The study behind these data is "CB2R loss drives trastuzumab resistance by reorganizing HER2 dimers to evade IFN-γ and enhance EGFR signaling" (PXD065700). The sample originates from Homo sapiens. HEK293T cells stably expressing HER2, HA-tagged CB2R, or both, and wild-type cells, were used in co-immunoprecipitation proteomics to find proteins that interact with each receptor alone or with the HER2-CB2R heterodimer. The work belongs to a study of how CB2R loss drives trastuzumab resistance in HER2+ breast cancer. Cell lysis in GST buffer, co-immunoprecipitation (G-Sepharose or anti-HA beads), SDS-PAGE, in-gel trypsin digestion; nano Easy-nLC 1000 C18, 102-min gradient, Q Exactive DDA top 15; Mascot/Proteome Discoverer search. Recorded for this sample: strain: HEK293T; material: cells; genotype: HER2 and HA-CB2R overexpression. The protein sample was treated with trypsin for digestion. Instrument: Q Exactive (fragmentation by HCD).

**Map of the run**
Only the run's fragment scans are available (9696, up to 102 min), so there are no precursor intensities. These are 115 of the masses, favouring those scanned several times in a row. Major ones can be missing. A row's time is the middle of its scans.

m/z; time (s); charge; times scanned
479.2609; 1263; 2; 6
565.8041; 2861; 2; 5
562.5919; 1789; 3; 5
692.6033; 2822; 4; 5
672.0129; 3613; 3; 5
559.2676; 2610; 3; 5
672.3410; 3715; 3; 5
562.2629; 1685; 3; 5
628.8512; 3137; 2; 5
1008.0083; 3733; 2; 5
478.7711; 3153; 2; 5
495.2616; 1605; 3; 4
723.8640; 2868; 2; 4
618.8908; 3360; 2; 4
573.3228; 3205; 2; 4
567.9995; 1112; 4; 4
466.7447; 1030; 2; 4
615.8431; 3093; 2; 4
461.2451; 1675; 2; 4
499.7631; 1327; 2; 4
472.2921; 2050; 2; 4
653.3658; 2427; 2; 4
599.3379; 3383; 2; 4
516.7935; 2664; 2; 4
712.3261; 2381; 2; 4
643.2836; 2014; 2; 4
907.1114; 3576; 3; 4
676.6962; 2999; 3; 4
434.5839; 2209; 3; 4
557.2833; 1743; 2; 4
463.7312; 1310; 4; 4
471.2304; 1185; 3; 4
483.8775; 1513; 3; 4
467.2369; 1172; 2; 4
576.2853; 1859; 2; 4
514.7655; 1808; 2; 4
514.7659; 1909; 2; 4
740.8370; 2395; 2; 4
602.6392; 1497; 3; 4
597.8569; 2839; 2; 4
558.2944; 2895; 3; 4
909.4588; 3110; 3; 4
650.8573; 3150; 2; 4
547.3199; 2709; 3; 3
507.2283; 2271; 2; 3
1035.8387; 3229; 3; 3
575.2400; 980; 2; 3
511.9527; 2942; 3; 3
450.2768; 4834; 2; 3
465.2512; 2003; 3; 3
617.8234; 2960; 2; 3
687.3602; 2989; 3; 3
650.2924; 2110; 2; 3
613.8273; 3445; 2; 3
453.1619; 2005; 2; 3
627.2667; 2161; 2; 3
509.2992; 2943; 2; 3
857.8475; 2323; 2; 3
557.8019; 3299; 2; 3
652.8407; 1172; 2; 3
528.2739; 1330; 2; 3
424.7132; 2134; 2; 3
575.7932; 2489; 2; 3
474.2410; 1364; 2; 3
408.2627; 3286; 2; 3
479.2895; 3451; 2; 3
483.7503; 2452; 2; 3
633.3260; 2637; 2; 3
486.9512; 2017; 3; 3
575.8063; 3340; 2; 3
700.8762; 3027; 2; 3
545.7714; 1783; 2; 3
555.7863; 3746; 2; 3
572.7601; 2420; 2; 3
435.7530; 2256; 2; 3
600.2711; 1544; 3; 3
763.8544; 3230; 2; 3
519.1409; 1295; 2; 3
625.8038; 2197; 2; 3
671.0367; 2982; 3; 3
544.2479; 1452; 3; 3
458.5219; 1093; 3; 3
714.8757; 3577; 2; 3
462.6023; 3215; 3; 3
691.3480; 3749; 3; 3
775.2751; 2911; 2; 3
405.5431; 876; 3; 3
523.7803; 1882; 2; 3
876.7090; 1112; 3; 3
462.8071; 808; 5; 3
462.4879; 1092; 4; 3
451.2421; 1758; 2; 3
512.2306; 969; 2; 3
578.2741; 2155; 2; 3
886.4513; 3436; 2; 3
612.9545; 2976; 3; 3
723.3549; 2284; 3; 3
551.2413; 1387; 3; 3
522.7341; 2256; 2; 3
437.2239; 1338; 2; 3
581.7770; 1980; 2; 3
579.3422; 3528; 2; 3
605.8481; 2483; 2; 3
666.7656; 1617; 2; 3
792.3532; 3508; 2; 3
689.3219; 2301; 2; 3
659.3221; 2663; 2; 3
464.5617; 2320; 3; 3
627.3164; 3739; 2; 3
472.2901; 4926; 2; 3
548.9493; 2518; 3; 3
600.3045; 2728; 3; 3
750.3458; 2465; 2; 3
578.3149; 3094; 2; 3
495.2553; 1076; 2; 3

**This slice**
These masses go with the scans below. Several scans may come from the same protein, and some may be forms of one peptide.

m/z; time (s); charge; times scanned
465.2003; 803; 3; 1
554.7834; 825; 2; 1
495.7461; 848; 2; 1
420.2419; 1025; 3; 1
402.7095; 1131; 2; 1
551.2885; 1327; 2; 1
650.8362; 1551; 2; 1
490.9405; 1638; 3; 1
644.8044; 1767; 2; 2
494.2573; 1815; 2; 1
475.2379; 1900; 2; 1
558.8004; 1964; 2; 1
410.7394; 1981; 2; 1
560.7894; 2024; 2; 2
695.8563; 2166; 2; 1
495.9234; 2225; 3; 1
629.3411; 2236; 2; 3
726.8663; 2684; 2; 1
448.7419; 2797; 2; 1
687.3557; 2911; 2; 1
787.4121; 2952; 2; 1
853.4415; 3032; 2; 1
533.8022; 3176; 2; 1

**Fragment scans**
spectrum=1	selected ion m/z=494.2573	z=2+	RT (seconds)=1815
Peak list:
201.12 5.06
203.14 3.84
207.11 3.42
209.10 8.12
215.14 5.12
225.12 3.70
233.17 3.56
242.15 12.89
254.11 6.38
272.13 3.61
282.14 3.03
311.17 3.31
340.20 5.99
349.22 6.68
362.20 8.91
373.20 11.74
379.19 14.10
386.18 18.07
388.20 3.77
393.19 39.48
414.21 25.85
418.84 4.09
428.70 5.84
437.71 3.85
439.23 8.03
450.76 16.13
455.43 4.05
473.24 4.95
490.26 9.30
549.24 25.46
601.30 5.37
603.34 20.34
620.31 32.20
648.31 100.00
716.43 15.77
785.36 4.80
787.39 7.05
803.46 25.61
Peak labels:
203.14 → y2
209.10 → internal HA
340.20 → y3
386.18 → b3
393.19 → b6²⁺
428.70 → b7²⁺
549.24 → b4
620.31 → a5
648.31 → b5
785.36 → b6
First choice: RNDYVHAL
Chance of being right: 98%
Source protein: Protein arginine N-methyltransferase 1 (PRMT1, Q99873) (or a close relative)

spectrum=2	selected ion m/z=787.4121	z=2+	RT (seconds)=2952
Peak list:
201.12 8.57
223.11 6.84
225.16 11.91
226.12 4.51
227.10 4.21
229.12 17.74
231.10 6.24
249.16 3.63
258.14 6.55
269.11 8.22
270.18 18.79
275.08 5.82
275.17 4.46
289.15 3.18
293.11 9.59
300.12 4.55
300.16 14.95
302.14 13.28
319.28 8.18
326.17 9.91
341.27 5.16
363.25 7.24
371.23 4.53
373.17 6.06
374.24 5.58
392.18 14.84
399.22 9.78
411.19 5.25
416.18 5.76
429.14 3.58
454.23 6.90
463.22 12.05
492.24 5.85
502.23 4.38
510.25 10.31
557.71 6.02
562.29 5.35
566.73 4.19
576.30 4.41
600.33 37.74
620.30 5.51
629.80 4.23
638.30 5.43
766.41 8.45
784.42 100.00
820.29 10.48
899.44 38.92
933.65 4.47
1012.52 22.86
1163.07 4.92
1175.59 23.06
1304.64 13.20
Peak labels:
201.12 → internal VE-CO
227.10 → internal PE
229.12 → internal VE
258.14 → y2-NH3
270.18 → b3
275.17 → y2
293.11 → internal EY
300.12 → internal DPS
300.16 → internal AVE
326.17 → internal LDP
371.23 → a4
374.24 → y3
392.18 → internal VEY
399.22 → b4
411.19 → internal PSPE
454.23 → internal PEVQ
463.22 → internal AVEY
510.25 → internal PSPEV
562.29 → b5
600.33 → y5
766.41 → y7-H2O
784.42 → y7
899.44 → y8
1012.52 → y9
1175.59 → y10
1304.64 → y11
First choice: VAVEYLDPSPEVQK
Chance of being right: 99%
Source protein: Mitotic checkpoint protein BUB3 (BUB3, O43684)

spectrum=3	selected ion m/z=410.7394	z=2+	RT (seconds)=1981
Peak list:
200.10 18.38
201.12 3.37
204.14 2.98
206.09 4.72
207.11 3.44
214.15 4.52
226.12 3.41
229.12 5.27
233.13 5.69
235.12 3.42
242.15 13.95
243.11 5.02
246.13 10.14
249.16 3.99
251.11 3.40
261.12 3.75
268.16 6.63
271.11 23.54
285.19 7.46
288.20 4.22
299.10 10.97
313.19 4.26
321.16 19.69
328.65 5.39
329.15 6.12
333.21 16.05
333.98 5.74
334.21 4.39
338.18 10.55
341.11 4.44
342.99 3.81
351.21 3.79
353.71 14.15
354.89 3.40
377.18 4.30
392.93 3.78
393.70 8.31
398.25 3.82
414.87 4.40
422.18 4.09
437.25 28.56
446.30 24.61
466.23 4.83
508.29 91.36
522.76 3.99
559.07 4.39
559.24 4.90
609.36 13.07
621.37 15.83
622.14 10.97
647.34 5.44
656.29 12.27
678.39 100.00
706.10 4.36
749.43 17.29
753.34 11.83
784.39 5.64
Peak labels:
200.10 → b3
242.15 → internal AGL
285.19 → a4
313.19 → b4
321.16 → y2-NH3
338.18 → y2
437.25 → y3
508.29 → y4
621.37 → y5
678.39 → y6
749.43 → y7
First choice: AAGLAVYR
Chance of being right: 99%
Source protein: SWI/SNF complex subunit SMARCC1 (SMARCC1, Q92922)

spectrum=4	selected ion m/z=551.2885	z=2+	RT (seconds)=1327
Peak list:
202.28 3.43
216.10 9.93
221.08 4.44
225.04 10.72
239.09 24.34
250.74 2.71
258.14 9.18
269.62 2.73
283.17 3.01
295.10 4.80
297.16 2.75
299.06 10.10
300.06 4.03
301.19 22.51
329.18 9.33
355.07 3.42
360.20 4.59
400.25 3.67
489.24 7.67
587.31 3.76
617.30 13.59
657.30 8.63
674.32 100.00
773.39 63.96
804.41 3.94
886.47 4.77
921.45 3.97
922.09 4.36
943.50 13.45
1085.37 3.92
Peak labels:
216.10 → b3
258.14 → internal SGL
301.19 → a4
329.18 → b4
360.20 → y3
489.24 → y4
617.30 → y5
657.30 → y6-NH3
674.32 → y6
773.39 → y7
886.47 → y8
943.50 → y9
First choice: ASGLVGQENAR
Chance of being right: 99%
Source protein: RuvB-like 1 (RUVBL1, Q9Y265)

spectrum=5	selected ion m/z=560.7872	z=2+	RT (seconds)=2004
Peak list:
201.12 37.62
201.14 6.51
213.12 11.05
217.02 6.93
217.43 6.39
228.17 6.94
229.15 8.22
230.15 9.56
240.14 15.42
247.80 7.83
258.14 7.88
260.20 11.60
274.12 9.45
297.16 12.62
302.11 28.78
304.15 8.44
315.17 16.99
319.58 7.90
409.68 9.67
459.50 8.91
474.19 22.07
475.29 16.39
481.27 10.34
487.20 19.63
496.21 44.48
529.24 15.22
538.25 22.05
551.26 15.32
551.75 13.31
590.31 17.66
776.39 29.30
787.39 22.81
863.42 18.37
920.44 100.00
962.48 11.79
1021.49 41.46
Peak labels:
201.12 → b2
228.17 → y2-H2O
229.15 → y2-NH3
230.15 → a3
240.14 → b3-H2O
258.14 → b3
274.12 → internal SW
302.11 → internal WD
475.29 → y4
590.31 → y5
776.39 → y6
863.42 → y7
920.44 → y8
1021.49 → y9
First choice: VTGSWDQTVK
Chance of being right: 99%
Source protein: Mitotic checkpoint protein BUB3 (BUB3, O43684)

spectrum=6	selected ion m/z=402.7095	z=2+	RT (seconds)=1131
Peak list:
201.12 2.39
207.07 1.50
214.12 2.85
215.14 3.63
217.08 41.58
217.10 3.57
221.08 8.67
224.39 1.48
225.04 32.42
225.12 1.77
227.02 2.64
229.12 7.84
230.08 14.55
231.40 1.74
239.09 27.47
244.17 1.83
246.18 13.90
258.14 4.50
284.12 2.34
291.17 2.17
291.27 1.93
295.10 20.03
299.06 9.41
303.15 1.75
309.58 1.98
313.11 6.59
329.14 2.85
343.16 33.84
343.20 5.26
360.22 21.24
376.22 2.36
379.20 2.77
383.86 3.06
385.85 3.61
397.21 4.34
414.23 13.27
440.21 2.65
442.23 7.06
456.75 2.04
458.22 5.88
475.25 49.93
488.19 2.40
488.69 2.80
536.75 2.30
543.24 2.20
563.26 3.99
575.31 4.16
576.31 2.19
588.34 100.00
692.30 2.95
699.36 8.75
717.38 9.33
Peak labels:
201.12 → internal ID-CO
214.12 → internal NV
217.08 → b2
229.12 → internal ID
230.08 → internal DN
246.18 → y2
329.14 → internal DNV
343.16 → internal IDN
343.20 → y3-NH3
360.22 → y3
442.23 → internal IDNV
458.22 → y4-NH3
475.25 → y4
588.34 → y5
699.36 → y6-H2O
717.38 → y6
First choice: SEIDNVK
Chance of being right: 99%
Source protein: Keratin, type II cytoskeletal 1 (KRT1, P04264) (or a close relative), a common contaminant

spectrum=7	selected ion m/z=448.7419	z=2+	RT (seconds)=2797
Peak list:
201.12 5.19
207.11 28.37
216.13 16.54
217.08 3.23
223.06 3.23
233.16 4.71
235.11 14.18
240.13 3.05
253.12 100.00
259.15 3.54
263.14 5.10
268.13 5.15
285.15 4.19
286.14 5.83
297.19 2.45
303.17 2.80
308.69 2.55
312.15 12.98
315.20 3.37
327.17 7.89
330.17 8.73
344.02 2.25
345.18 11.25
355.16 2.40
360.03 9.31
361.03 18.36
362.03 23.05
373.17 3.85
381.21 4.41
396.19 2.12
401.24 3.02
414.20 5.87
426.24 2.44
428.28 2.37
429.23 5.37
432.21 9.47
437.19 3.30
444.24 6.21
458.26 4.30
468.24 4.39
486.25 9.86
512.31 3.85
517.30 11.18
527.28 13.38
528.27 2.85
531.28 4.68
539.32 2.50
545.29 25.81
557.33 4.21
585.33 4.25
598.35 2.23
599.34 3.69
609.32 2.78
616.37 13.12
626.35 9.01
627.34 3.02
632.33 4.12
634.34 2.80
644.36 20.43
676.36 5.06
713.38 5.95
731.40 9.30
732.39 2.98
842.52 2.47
Peak labels:
201.12 → internal SL
216.13 → b2
217.08 → internal ES
235.11 → y2-H2O
253.12 → y2
312.15 → internal ESL-H2O
327.17 → b3-H2O
330.17 → internal ESL
345.18 → b3
414.20 → b4-H2O
429.23 → internal ESLV
432.21 → b4
458.26 → internal KESL
517.30 → a5
527.28 → b5-H2O
545.29 → b5
616.37 → a6
626.35 → b6-H2O
644.36 → b6
713.38 → b7-H2O
731.40 → b7
First choice: SKESLVSF
Chance of being right: 99%
Source protein: DnaJ homolog subfamily C member 10 (DNAJC10, Q8IXB1)

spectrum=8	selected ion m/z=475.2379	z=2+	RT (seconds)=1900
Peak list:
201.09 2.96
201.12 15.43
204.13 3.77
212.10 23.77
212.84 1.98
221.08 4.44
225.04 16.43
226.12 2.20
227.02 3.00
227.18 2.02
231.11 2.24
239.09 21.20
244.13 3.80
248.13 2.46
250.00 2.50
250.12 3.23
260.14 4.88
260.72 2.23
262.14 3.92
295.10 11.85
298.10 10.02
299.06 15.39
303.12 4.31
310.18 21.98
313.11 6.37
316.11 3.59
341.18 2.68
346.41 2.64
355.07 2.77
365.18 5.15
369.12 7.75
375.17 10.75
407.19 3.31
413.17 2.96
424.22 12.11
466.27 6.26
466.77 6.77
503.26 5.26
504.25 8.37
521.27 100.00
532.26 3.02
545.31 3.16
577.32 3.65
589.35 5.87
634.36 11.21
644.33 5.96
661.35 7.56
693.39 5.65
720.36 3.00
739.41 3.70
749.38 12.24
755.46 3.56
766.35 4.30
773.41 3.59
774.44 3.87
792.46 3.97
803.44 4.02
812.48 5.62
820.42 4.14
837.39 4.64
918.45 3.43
Peak labels:
201.09 → b2
298.10 → b3-H2O
310.18 → y2
316.11 → b3
375.17 → internal PNY
407.19 → y3-NH3
424.22 → y3
503.26 → y4-H2O
504.25 → y4-NH3
521.27 → y4
634.36 → y5
749.38 → y6
820.42 → y7
First choice: EADLPNYK
Chance of being right: 99%
Source protein: Nuclear cap-binding protein subunit 1 (NCBP1, Q09161)

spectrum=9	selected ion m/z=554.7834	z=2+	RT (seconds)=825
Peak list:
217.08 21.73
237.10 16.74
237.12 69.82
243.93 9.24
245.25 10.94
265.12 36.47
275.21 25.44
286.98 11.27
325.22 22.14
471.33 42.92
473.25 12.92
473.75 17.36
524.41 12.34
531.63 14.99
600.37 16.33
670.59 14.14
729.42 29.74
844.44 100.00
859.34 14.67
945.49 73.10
Peak labels:
217.08 → internal TD
237.12 → a2
265.12 → b2
275.21 → y2
325.22 → internal PVK
471.33 → y4
473.25 → y8²⁺
600.37 → y5
729.42 → y6
844.44 → y7
945.49 → y8
First choice: YTDEEPVKK
Chance of being right: 99%
Source protein: Heterogeneous nuclear ribonucleoprotein D-like (HNRNPDL, O14979)

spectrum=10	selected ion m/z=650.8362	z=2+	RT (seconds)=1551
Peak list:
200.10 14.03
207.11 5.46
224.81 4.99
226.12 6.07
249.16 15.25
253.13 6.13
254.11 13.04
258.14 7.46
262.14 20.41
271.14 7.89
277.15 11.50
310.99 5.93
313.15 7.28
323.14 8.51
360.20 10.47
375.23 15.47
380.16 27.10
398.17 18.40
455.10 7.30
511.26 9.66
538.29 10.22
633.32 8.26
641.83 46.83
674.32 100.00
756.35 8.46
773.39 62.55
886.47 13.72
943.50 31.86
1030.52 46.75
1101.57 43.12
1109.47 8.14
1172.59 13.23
Compared with scan 4, this peptide measures about 199.10 Da heavier. The peaks in common include scan 4's y3, y6, y7, y8 and y9.
Peak labels:
200.10 → b2
253.13 → b3-H2O
254.11 → b3-NH3
258.14 → internal SGL
271.14 → b3
360.20 → y3
398.17 → b5-NH3
511.26 → b6-NH3
641.83 → parent-H2O²⁺
674.32 → y6
756.35 → y7-NH3
773.39 → y7
886.47 → y8
943.50 → y9
1030.52 → y10
1101.57 → y11
1172.59 → y12
First choice: QAASGLVGQENAR
Chance of being right: 99%
Source protein: RuvB-like 1 (RUVBL1, Q9Y265)

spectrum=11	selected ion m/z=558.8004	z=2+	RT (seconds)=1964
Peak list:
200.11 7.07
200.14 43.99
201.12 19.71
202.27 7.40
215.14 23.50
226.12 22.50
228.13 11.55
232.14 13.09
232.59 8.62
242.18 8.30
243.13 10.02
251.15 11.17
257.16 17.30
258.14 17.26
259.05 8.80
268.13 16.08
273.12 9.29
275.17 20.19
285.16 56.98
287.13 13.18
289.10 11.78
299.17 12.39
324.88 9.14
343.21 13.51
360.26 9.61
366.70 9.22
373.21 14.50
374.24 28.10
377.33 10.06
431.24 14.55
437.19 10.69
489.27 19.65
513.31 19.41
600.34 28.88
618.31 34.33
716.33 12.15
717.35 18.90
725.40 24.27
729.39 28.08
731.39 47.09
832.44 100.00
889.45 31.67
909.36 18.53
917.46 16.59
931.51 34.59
Peak labels:
200.14 → internal VQ-CO
201.12 → internal VT
215.14 → internal TI
228.13 → internal VQ
243.13 → internal IE
257.16 → a3
258.14 → y2-NH3
268.13 → b3-NH3
275.17 → y2
285.16 → b3
374.24 → y3
489.27 → y4
618.31 → y5
731.39 → y6
832.44 → y7
931.51 → y8
First choice: NAVTIEDVQK
Chance of being right: 99%
Source protein: Phosphoserine aminotransferase (PSAT1, Q9Y617)

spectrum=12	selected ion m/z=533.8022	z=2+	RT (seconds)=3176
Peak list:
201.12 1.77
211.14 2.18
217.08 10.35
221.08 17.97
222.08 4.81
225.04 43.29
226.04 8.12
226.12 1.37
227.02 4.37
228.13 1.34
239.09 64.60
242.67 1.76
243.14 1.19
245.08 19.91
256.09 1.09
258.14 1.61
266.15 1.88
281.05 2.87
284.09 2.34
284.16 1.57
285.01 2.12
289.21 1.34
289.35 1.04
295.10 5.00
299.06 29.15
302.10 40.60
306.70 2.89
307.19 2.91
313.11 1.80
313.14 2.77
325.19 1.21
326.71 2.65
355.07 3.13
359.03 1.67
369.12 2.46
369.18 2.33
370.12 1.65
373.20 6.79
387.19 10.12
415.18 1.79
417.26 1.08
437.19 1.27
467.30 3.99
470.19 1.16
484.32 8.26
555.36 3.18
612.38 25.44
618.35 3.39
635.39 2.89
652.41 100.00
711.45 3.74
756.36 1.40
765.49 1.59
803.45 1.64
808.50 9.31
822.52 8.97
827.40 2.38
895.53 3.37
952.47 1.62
Peak labels: none made
First choice: no confident match

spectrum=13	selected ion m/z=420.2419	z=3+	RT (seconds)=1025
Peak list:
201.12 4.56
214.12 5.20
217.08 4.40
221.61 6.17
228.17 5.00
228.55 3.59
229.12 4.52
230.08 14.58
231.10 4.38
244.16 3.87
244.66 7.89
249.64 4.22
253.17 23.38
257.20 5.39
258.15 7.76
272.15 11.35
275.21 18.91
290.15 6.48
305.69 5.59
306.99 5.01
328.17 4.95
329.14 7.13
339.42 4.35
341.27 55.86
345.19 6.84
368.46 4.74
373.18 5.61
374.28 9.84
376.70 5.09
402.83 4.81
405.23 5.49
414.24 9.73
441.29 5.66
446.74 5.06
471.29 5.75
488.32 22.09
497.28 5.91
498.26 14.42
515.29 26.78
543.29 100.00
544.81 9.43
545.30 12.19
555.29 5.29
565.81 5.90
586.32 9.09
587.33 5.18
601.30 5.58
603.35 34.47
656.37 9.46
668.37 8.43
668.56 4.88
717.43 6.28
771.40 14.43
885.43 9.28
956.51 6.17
Peak labels:
201.12 → internal ID-CO
214.12 → internal NV
217.08 → internal SE
228.17 → internal VK
229.12 → internal ID
230.08 → internal DN
244.66 → y4²⁺
257.20 → y2-H2O
272.15 → b4²⁺
275.21 → y2
329.14 → internal DNV
373.18 → internal RSE
374.28 → y3
414.24 → b3
471.29 → y4-NH3
488.32 → y4
515.29 → a4
543.29 → b4
544.81 → y9²⁺
586.32 → y5-NH3
603.35 → y5
656.37 → b5
771.40 → b6
885.43 → b7
First choice: [Carbamidomethyl]-LRSEIDNVKK
Chance of being right: 75%
Could also be: LRSE[Carbamidomethyl]IDNVKK (prob. 5%)
Source protein: Keratin, type II cytoskeletal 1 (KRT1, P04264) (or a close relative), a common contaminant

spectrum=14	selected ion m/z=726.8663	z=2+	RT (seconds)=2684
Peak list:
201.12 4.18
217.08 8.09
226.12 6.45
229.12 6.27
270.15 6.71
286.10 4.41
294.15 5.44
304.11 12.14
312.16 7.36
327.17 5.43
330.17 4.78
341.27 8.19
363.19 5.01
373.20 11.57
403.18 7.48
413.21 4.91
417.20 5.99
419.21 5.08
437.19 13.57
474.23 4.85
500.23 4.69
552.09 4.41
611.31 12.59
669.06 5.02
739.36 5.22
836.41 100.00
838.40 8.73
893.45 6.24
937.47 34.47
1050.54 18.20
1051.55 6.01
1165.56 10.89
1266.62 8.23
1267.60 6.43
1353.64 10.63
Peak labels:
201.12 → internal DL-CO
217.08 → internal TD
226.12 → internal PQ
229.12 → internal DL
270.15 → b3-H2O
286.10 → internal STD-H2O
304.11 → internal STD
312.16 → internal TDL-H2O
327.17 → internal TPQ
330.17 → internal TDL
363.19 → y3
403.18 → b4
417.20 → internal STDL
474.23 → internal PQTF
611.31 → y5
739.36 → y6
836.41 → y7
937.47 → y8
1050.54 → y9
1165.56 → y10
1266.62 → y11
1353.64 → y12
First choice: VSTDLTPQTFSEK
Chance of being right: 99%
Source protein: DnaJ homolog subfamily C member 10 (DNAJC10, Q8IXB1)

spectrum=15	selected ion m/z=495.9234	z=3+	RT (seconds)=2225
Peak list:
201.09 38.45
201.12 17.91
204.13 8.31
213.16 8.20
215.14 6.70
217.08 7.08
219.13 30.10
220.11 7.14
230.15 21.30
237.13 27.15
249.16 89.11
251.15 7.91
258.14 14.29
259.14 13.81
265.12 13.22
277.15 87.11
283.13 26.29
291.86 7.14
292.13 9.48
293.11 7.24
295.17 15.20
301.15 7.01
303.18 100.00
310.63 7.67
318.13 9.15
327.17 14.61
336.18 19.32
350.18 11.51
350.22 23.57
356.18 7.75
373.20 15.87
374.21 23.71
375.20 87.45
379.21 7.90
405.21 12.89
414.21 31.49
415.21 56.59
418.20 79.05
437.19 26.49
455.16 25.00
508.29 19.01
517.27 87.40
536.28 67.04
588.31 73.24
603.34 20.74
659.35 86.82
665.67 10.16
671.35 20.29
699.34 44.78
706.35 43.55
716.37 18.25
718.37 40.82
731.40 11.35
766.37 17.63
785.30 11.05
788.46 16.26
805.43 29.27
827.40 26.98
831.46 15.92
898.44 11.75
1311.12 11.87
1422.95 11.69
Peak labels:
237.13 → b2
251.15 → internal HL
259.14 → y5²⁺
265.12 → internal EY-CO
292.13 → internal YQ
293.11 → internal EY
303.18 → y3
350.18 → b6²⁺
350.22 → b3
405.21 → b7-H2O²⁺
414.21 → b7²⁺
418.20 → y4
508.29 → a5
517.27 → y5
536.28 → b5
588.31 → y6
659.35 → y7
671.35 → a6
699.34 → b6
827.40 → b7
898.44 → b8
First choice: VHLGEYQAAVDGAR
Chance of being right: 99%
Source protein: Clathrin heavy chain 1 (CLTC, Q00610)

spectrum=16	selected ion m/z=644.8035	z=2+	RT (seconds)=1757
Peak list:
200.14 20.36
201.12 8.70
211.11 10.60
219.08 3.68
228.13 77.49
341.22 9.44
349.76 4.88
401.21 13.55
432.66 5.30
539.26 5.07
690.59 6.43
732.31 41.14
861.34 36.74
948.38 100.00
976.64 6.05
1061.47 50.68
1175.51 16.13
Peak labels:
200.14 → a2
201.12 → internal IS
211.11 → b2-NH3
228.13 → b2
341.22 → b3
401.21 → y3
732.31 → y6
861.34 → y7
948.38 → y8
1061.47 → y9
1175.51 → y10
First choice: INISEGNC[Carbamidomethyl]PER
Chance of being right: 99%
Source protein: Poly(rC)-binding protein 1 (PCBP1, Q15365) (or a close relative)

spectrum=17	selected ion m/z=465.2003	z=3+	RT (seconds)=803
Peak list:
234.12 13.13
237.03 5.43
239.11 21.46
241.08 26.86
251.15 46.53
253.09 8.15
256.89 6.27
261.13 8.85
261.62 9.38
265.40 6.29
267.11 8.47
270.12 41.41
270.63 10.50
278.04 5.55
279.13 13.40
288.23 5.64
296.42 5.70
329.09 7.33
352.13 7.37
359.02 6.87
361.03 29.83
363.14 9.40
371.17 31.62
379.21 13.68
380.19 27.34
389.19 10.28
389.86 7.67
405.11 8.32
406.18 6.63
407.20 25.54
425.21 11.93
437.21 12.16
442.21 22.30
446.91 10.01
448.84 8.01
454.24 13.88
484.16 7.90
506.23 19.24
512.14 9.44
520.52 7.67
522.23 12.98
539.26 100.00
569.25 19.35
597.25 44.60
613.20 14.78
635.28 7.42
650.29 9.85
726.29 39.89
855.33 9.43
Peak labels:
239.11 → internal TH
251.15 → b2
253.09 → y2-NH3
261.13 → y5-H2O²⁺
261.62 → y5-NH3²⁺
267.11 → internal HE
270.12 → y2
371.17 → y3
380.19 → b3
407.20 → internal PATH
437.21 → b4
442.21 → y4
484.16 → internal HEGC[Carbamidomethyl]
522.23 → y5-NH3
539.26 → y5
569.25 → a5
597.25 → b5
650.29 → y6-H2O
726.29 → b6
855.33 → b7
First choice: IHEGC[Carbamidomethyl]EEPATHN
Chance of being right: 99%
Source protein: Clathrin heavy chain 1 (CLTC, Q00610)

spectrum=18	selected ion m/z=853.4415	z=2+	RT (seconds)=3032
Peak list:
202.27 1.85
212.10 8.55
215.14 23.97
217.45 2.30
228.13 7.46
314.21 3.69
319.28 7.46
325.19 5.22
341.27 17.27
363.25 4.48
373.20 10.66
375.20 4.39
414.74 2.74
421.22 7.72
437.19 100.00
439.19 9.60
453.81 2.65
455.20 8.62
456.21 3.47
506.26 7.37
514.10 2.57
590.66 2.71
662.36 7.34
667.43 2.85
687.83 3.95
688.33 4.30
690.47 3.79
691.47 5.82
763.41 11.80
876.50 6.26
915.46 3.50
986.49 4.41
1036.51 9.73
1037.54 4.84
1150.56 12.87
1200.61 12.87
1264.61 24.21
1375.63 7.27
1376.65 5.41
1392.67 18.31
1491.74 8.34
Peak labels:
212.10 → internal PN
215.14 → b2
228.13 → internal VQ
314.21 → b3
325.19 → internal PNI
506.26 → y4
662.36 → y5
687.83 → y11-H2O²⁺
688.33 → y11-NH3²⁺
763.41 → y6
876.50 → y7
1036.51 → y8
1150.56 → y9
1200.61 → b10
1264.61 → y10
1375.63 → y11-NH3
1392.67 → y11
1491.74 → y12
First choice: TLVQNNC[Carbamidomethyl]LTRPNIY
Chance of being right: 99%
Source protein: SWI/SNF complex subunit SMARCC1 (SMARCC1, Q92922)

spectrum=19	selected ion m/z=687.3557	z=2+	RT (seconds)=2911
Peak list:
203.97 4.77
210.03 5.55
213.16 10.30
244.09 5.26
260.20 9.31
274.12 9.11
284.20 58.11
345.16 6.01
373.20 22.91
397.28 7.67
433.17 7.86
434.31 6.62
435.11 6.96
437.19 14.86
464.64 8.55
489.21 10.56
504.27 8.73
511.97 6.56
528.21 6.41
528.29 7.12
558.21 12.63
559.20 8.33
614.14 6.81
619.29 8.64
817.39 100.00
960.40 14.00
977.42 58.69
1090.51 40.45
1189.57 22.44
Peak labels:
213.16 → internal IV
260.20 → y2
274.12 → internal IC[Carbamidomethyl]
284.20 → b3
397.28 → b4
489.21 → y8²⁺
504.27 → y4
558.21 → internal PTDED
619.29 → y5
817.39 → y7
960.40 → y8-NH3
977.42 → y8
1090.51 → y9
1189.57 → y10
First choice: AIVIC[Carbamidomethyl]PTDEDLK
Chance of being right: 99%
Source protein: Heterogeneous nuclear ribonucleoprotein U-like protein 1 (HNRNPUL1, Q9BUJ2)

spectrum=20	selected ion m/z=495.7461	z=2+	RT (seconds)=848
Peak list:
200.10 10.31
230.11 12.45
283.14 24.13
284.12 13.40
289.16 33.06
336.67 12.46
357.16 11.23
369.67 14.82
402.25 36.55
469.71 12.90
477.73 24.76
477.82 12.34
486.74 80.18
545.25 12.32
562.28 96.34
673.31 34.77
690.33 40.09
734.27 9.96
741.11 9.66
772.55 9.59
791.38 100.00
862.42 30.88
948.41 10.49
Peak labels:
200.10 → b2
230.11 → internal TQ
283.14 → b3-H2O
284.12 → b3-NH3
289.16 → y2
402.25 → y3
486.74 → parent-H2O²⁺
545.25 → y4-NH3
562.28 → y4
673.31 → y5-NH3
690.33 → y5
791.38 → y6
862.42 → y7
First choice: QATQC[Carbamidomethyl]LNR
Chance of being right: 99%
Source protein: Heterogeneous nuclear ribonucleoprotein U-like protein 1 (HNRNPUL1, Q9BUJ2)

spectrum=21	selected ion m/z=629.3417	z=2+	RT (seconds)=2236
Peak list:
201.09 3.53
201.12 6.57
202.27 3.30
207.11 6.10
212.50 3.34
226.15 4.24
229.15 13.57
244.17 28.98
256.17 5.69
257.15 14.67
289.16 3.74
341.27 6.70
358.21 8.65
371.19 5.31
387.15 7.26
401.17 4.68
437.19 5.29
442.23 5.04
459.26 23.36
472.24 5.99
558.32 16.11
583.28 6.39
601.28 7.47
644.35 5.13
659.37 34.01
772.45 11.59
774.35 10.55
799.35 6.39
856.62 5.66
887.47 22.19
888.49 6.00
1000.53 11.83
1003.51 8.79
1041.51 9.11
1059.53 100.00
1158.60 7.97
Peak labels:
201.12 → internal TV
226.15 → y2-H2O
244.17 → y2
256.17 → b3
358.21 → y3
371.19 → b4
387.15 → internal VGDD
401.17 → internal GDDL
442.23 → y4-NH3
459.26 → y4
558.32 → y5
659.37 → y6
772.45 → y7
1041.51 → y10-H2O
1059.53 → y10
1158.60 → y11
First choice: VVGDDLTVTNPK
Chance of being right: 99%
Source protein: Alpha-enolase (ENO1, P06733)

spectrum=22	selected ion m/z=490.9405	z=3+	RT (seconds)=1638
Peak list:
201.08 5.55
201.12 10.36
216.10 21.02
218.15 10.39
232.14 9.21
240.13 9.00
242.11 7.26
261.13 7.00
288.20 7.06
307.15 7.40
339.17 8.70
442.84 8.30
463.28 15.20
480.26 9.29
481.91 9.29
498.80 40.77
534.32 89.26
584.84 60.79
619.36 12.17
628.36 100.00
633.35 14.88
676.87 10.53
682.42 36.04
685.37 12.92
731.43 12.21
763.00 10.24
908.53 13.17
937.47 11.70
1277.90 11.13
Peak labels:
201.12 → internal VT
216.10 → b2
288.20 → y2
463.28 → y8²⁺
498.80 → y9²⁺
534.32 → y10²⁺
584.84 → y11²⁺
628.36 → y12²⁺
676.87 → y13-NH3²⁺
682.42 → y6
908.53 → y8-NH3
First choice: TNSTAASRPPVTLR
Chance of being right: 99%
Source protein: Poly(rC)-binding protein 1 (PCBP1, Q15365) (or a close relative)

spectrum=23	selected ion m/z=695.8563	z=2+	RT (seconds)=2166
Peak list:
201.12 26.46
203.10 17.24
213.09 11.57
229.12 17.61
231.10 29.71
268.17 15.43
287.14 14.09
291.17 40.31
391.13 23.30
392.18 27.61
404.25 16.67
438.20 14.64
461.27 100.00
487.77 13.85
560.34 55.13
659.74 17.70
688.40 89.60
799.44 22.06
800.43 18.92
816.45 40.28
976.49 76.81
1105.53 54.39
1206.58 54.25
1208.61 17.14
Peak labels:
203.10 → internal TE-CO
213.09 → internal TE-H2O
231.10 → internal TE
268.17 → b3-H2O
291.17 → y3
391.13 → internal TEC[Carbamidomethyl]
404.25 → y4
461.27 → y5
560.34 → y6
688.40 → y8
799.44 → y9-NH3
816.45 → y9
976.49 → y10
1105.53 → y11
1206.58 → y12
First choice: ALTEC[Carbamidomethyl]QGAVGLGSK
Chance of being right: 99%
Source protein: tRNA selenocysteine 1-associated protein 1 (TRNAU1AP, Q9NX07)

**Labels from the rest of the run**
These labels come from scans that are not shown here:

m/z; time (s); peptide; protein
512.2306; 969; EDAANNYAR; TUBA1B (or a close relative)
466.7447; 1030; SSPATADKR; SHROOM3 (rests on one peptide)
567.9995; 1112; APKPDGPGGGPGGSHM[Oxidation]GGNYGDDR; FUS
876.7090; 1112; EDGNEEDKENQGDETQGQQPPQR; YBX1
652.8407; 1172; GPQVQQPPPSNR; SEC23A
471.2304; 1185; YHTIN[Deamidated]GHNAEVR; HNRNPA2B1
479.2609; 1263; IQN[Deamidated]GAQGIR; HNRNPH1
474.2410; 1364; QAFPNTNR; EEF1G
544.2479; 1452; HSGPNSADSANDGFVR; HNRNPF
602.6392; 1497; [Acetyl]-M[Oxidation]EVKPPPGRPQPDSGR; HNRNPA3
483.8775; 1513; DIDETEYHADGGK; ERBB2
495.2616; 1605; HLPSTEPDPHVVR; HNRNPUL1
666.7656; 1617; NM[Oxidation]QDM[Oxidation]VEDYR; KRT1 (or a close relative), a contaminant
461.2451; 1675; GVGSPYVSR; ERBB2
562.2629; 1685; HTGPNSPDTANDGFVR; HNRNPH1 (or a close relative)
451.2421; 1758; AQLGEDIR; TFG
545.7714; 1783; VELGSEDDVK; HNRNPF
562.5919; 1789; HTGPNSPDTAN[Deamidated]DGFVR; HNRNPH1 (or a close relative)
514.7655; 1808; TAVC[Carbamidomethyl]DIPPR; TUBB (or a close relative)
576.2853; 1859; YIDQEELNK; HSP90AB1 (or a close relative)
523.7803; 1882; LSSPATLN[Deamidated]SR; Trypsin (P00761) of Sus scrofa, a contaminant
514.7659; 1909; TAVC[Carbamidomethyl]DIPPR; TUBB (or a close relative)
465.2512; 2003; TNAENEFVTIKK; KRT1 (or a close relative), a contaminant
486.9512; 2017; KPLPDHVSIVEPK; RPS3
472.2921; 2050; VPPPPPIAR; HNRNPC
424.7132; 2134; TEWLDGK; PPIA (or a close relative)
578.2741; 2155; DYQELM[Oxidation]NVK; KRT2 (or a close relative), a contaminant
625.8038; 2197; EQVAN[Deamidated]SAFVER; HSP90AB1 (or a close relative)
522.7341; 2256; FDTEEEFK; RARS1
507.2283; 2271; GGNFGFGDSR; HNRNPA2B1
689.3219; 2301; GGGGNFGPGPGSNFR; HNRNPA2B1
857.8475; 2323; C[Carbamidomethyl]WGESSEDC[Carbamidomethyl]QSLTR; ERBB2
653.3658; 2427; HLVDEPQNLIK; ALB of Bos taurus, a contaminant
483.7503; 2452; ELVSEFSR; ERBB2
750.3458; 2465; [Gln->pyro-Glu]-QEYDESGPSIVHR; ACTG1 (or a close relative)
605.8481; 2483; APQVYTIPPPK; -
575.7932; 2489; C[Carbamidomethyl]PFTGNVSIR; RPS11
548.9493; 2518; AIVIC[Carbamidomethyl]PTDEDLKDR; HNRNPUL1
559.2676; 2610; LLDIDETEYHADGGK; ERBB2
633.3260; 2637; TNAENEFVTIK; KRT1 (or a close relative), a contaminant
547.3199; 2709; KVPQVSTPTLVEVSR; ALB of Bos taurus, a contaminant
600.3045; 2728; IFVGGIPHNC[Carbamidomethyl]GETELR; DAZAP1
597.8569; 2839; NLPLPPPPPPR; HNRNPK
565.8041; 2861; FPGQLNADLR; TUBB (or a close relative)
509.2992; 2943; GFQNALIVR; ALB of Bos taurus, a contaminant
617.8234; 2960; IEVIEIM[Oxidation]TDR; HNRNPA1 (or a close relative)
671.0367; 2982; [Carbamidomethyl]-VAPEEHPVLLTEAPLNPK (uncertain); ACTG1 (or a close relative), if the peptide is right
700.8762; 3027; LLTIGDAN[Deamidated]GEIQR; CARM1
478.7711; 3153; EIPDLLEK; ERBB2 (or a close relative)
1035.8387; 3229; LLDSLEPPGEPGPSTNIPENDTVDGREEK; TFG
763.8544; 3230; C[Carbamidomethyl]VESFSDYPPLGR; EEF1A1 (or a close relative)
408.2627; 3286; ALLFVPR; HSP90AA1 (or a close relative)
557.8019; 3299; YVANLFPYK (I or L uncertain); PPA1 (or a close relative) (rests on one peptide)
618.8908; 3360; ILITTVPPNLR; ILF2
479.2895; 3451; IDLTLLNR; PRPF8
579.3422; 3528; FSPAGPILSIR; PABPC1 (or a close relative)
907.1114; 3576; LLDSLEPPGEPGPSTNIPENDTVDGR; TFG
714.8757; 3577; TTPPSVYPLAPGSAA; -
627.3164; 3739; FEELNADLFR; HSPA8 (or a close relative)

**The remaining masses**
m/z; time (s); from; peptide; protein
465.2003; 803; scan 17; IHEGC[Carbamidomethyl]EEPATHN; CLTC
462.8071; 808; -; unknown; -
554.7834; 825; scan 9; YTDEEPVKK; HNRNPDL
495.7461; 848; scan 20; QATQC[Carbamidomethyl]LNR; HNRNPUL1
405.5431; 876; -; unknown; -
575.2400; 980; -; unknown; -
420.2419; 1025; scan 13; [Carbamidomethyl]-LRSEIDNVKK (site uncertain); KRT1 (or a close relative), a contaminant
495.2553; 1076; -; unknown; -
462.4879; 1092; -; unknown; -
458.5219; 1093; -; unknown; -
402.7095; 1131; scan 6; SEIDNVK; KRT1 (or a close relative), a contaminant
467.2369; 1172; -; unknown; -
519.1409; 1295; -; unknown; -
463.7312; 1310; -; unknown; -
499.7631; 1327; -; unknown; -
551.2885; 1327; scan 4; ASGLVGQENAR; RUVBL1
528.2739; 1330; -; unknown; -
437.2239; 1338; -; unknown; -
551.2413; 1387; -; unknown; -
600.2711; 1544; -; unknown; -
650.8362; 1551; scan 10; QAASGLVGQENAR; RUVBL1
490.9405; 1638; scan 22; TNSTAASRPPVTLR; PCBP1 (or a close relative)
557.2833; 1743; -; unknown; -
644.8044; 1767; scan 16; INISEGNC[Carbamidomethyl]PER; PCBP1 (or a close relative)
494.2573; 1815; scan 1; RNDYVHAL; PRMT1 (or a close relative)
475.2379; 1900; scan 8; EADLPNYK; NCBP1
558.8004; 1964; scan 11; NAVTIEDVQK; PSAT1
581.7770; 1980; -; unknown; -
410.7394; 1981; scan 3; AAGLAVYR; SMARCC1
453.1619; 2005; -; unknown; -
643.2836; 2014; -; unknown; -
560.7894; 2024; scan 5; VTGSWDQTVK; BUB3
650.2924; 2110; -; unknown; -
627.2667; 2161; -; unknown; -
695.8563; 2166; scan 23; ALTEC[Carbamidomethyl]QGAVGLGSK; TRNAU1AP
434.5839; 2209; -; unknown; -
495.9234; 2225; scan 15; VHLGEYQAAVDGAR; CLTC
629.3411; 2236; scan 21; VVGDDLTVTNPK; ENO1
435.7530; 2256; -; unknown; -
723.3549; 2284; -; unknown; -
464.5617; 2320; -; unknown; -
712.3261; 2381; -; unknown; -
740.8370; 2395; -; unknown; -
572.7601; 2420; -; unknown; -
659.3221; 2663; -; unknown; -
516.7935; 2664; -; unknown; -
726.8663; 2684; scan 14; VSTDLTPQTFSEK; DNAJC10
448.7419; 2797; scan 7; SKESLVSF; DNAJC10
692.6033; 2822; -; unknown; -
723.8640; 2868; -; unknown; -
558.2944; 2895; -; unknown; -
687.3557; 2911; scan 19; AIVIC[Carbamidomethyl]PTDEDLK; HNRNPUL1
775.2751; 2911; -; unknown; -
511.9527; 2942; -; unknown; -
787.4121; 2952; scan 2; VAVEYLDPSPEVQK; BUB3
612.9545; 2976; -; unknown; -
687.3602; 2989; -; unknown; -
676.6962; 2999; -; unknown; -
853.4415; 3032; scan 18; TLVQNNC[Carbamidomethyl]LTRPNIY; SMARCC1
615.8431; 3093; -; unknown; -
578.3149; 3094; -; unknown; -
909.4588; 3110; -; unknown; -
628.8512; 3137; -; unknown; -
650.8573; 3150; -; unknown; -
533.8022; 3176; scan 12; unknown; -
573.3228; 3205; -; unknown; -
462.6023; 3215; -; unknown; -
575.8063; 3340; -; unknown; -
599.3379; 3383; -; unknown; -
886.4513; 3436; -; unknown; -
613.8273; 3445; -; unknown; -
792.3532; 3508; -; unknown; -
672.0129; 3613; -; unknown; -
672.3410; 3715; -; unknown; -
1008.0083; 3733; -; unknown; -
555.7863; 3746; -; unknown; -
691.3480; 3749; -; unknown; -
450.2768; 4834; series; likely a PEG-type polymer or detergent, in a series with steps of C2H4O; -
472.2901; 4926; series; likely a PEG-type polymer or detergent, in a series with steps of C2H4O; -

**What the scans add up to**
- Scans 2 and 5: 2 peptides of Mitotic checkpoint protein BUB3 (BUB3, O43684). These scans cover residues 112-121 and 203-216 of its 328 residues.
- Scans 3 and 18: 2 peptides of SWI/SNF complex subunit SMARCC1 (SMARCC1, Q92922). These scans cover residues 25-32 and 158-171 of its 1105 residues.
- Scans 4 and 10: 2 peptides of RuvB-like 1 (RUVBL1, Q9Y265). These scans cover residues 34-46 of its 456 residues.
- Scans 6 and 13: 2 peptides of Keratin, type II cytoskeletal 1 (KRT1, P04264), a common contaminant. These scans cover residues 408-417 of its 644 residues.
- Scans 7 and 14: 2 peptides of DnaJ homolog subfamily C member 10 (DNAJC10, Q8IXB1). These scans cover residues 221-228 and 671-683 of its 793 residues.
- Scans 15 and 17: 2 peptides of Clathrin heavy chain 1 (CLTC, Q00610). These scans cover residues 866-877 and 1232-1245 of its 1675 residues.
- Scans 16 and 22: 2 peptides of Poly(rC)-binding protein 1 (PCBP1, Q15365). These scans cover residues 47-57 and 88-101 of its 356 residues. Each could also come from a close relative.
- Scans 19 and 20: 2 peptides of Heterogeneous nuclear ribonucleoprotein U-like protein 1 (HNRNPUL1, Q9BUJ2). These scans cover residues 483-490 and 528-539 of its 856 residues.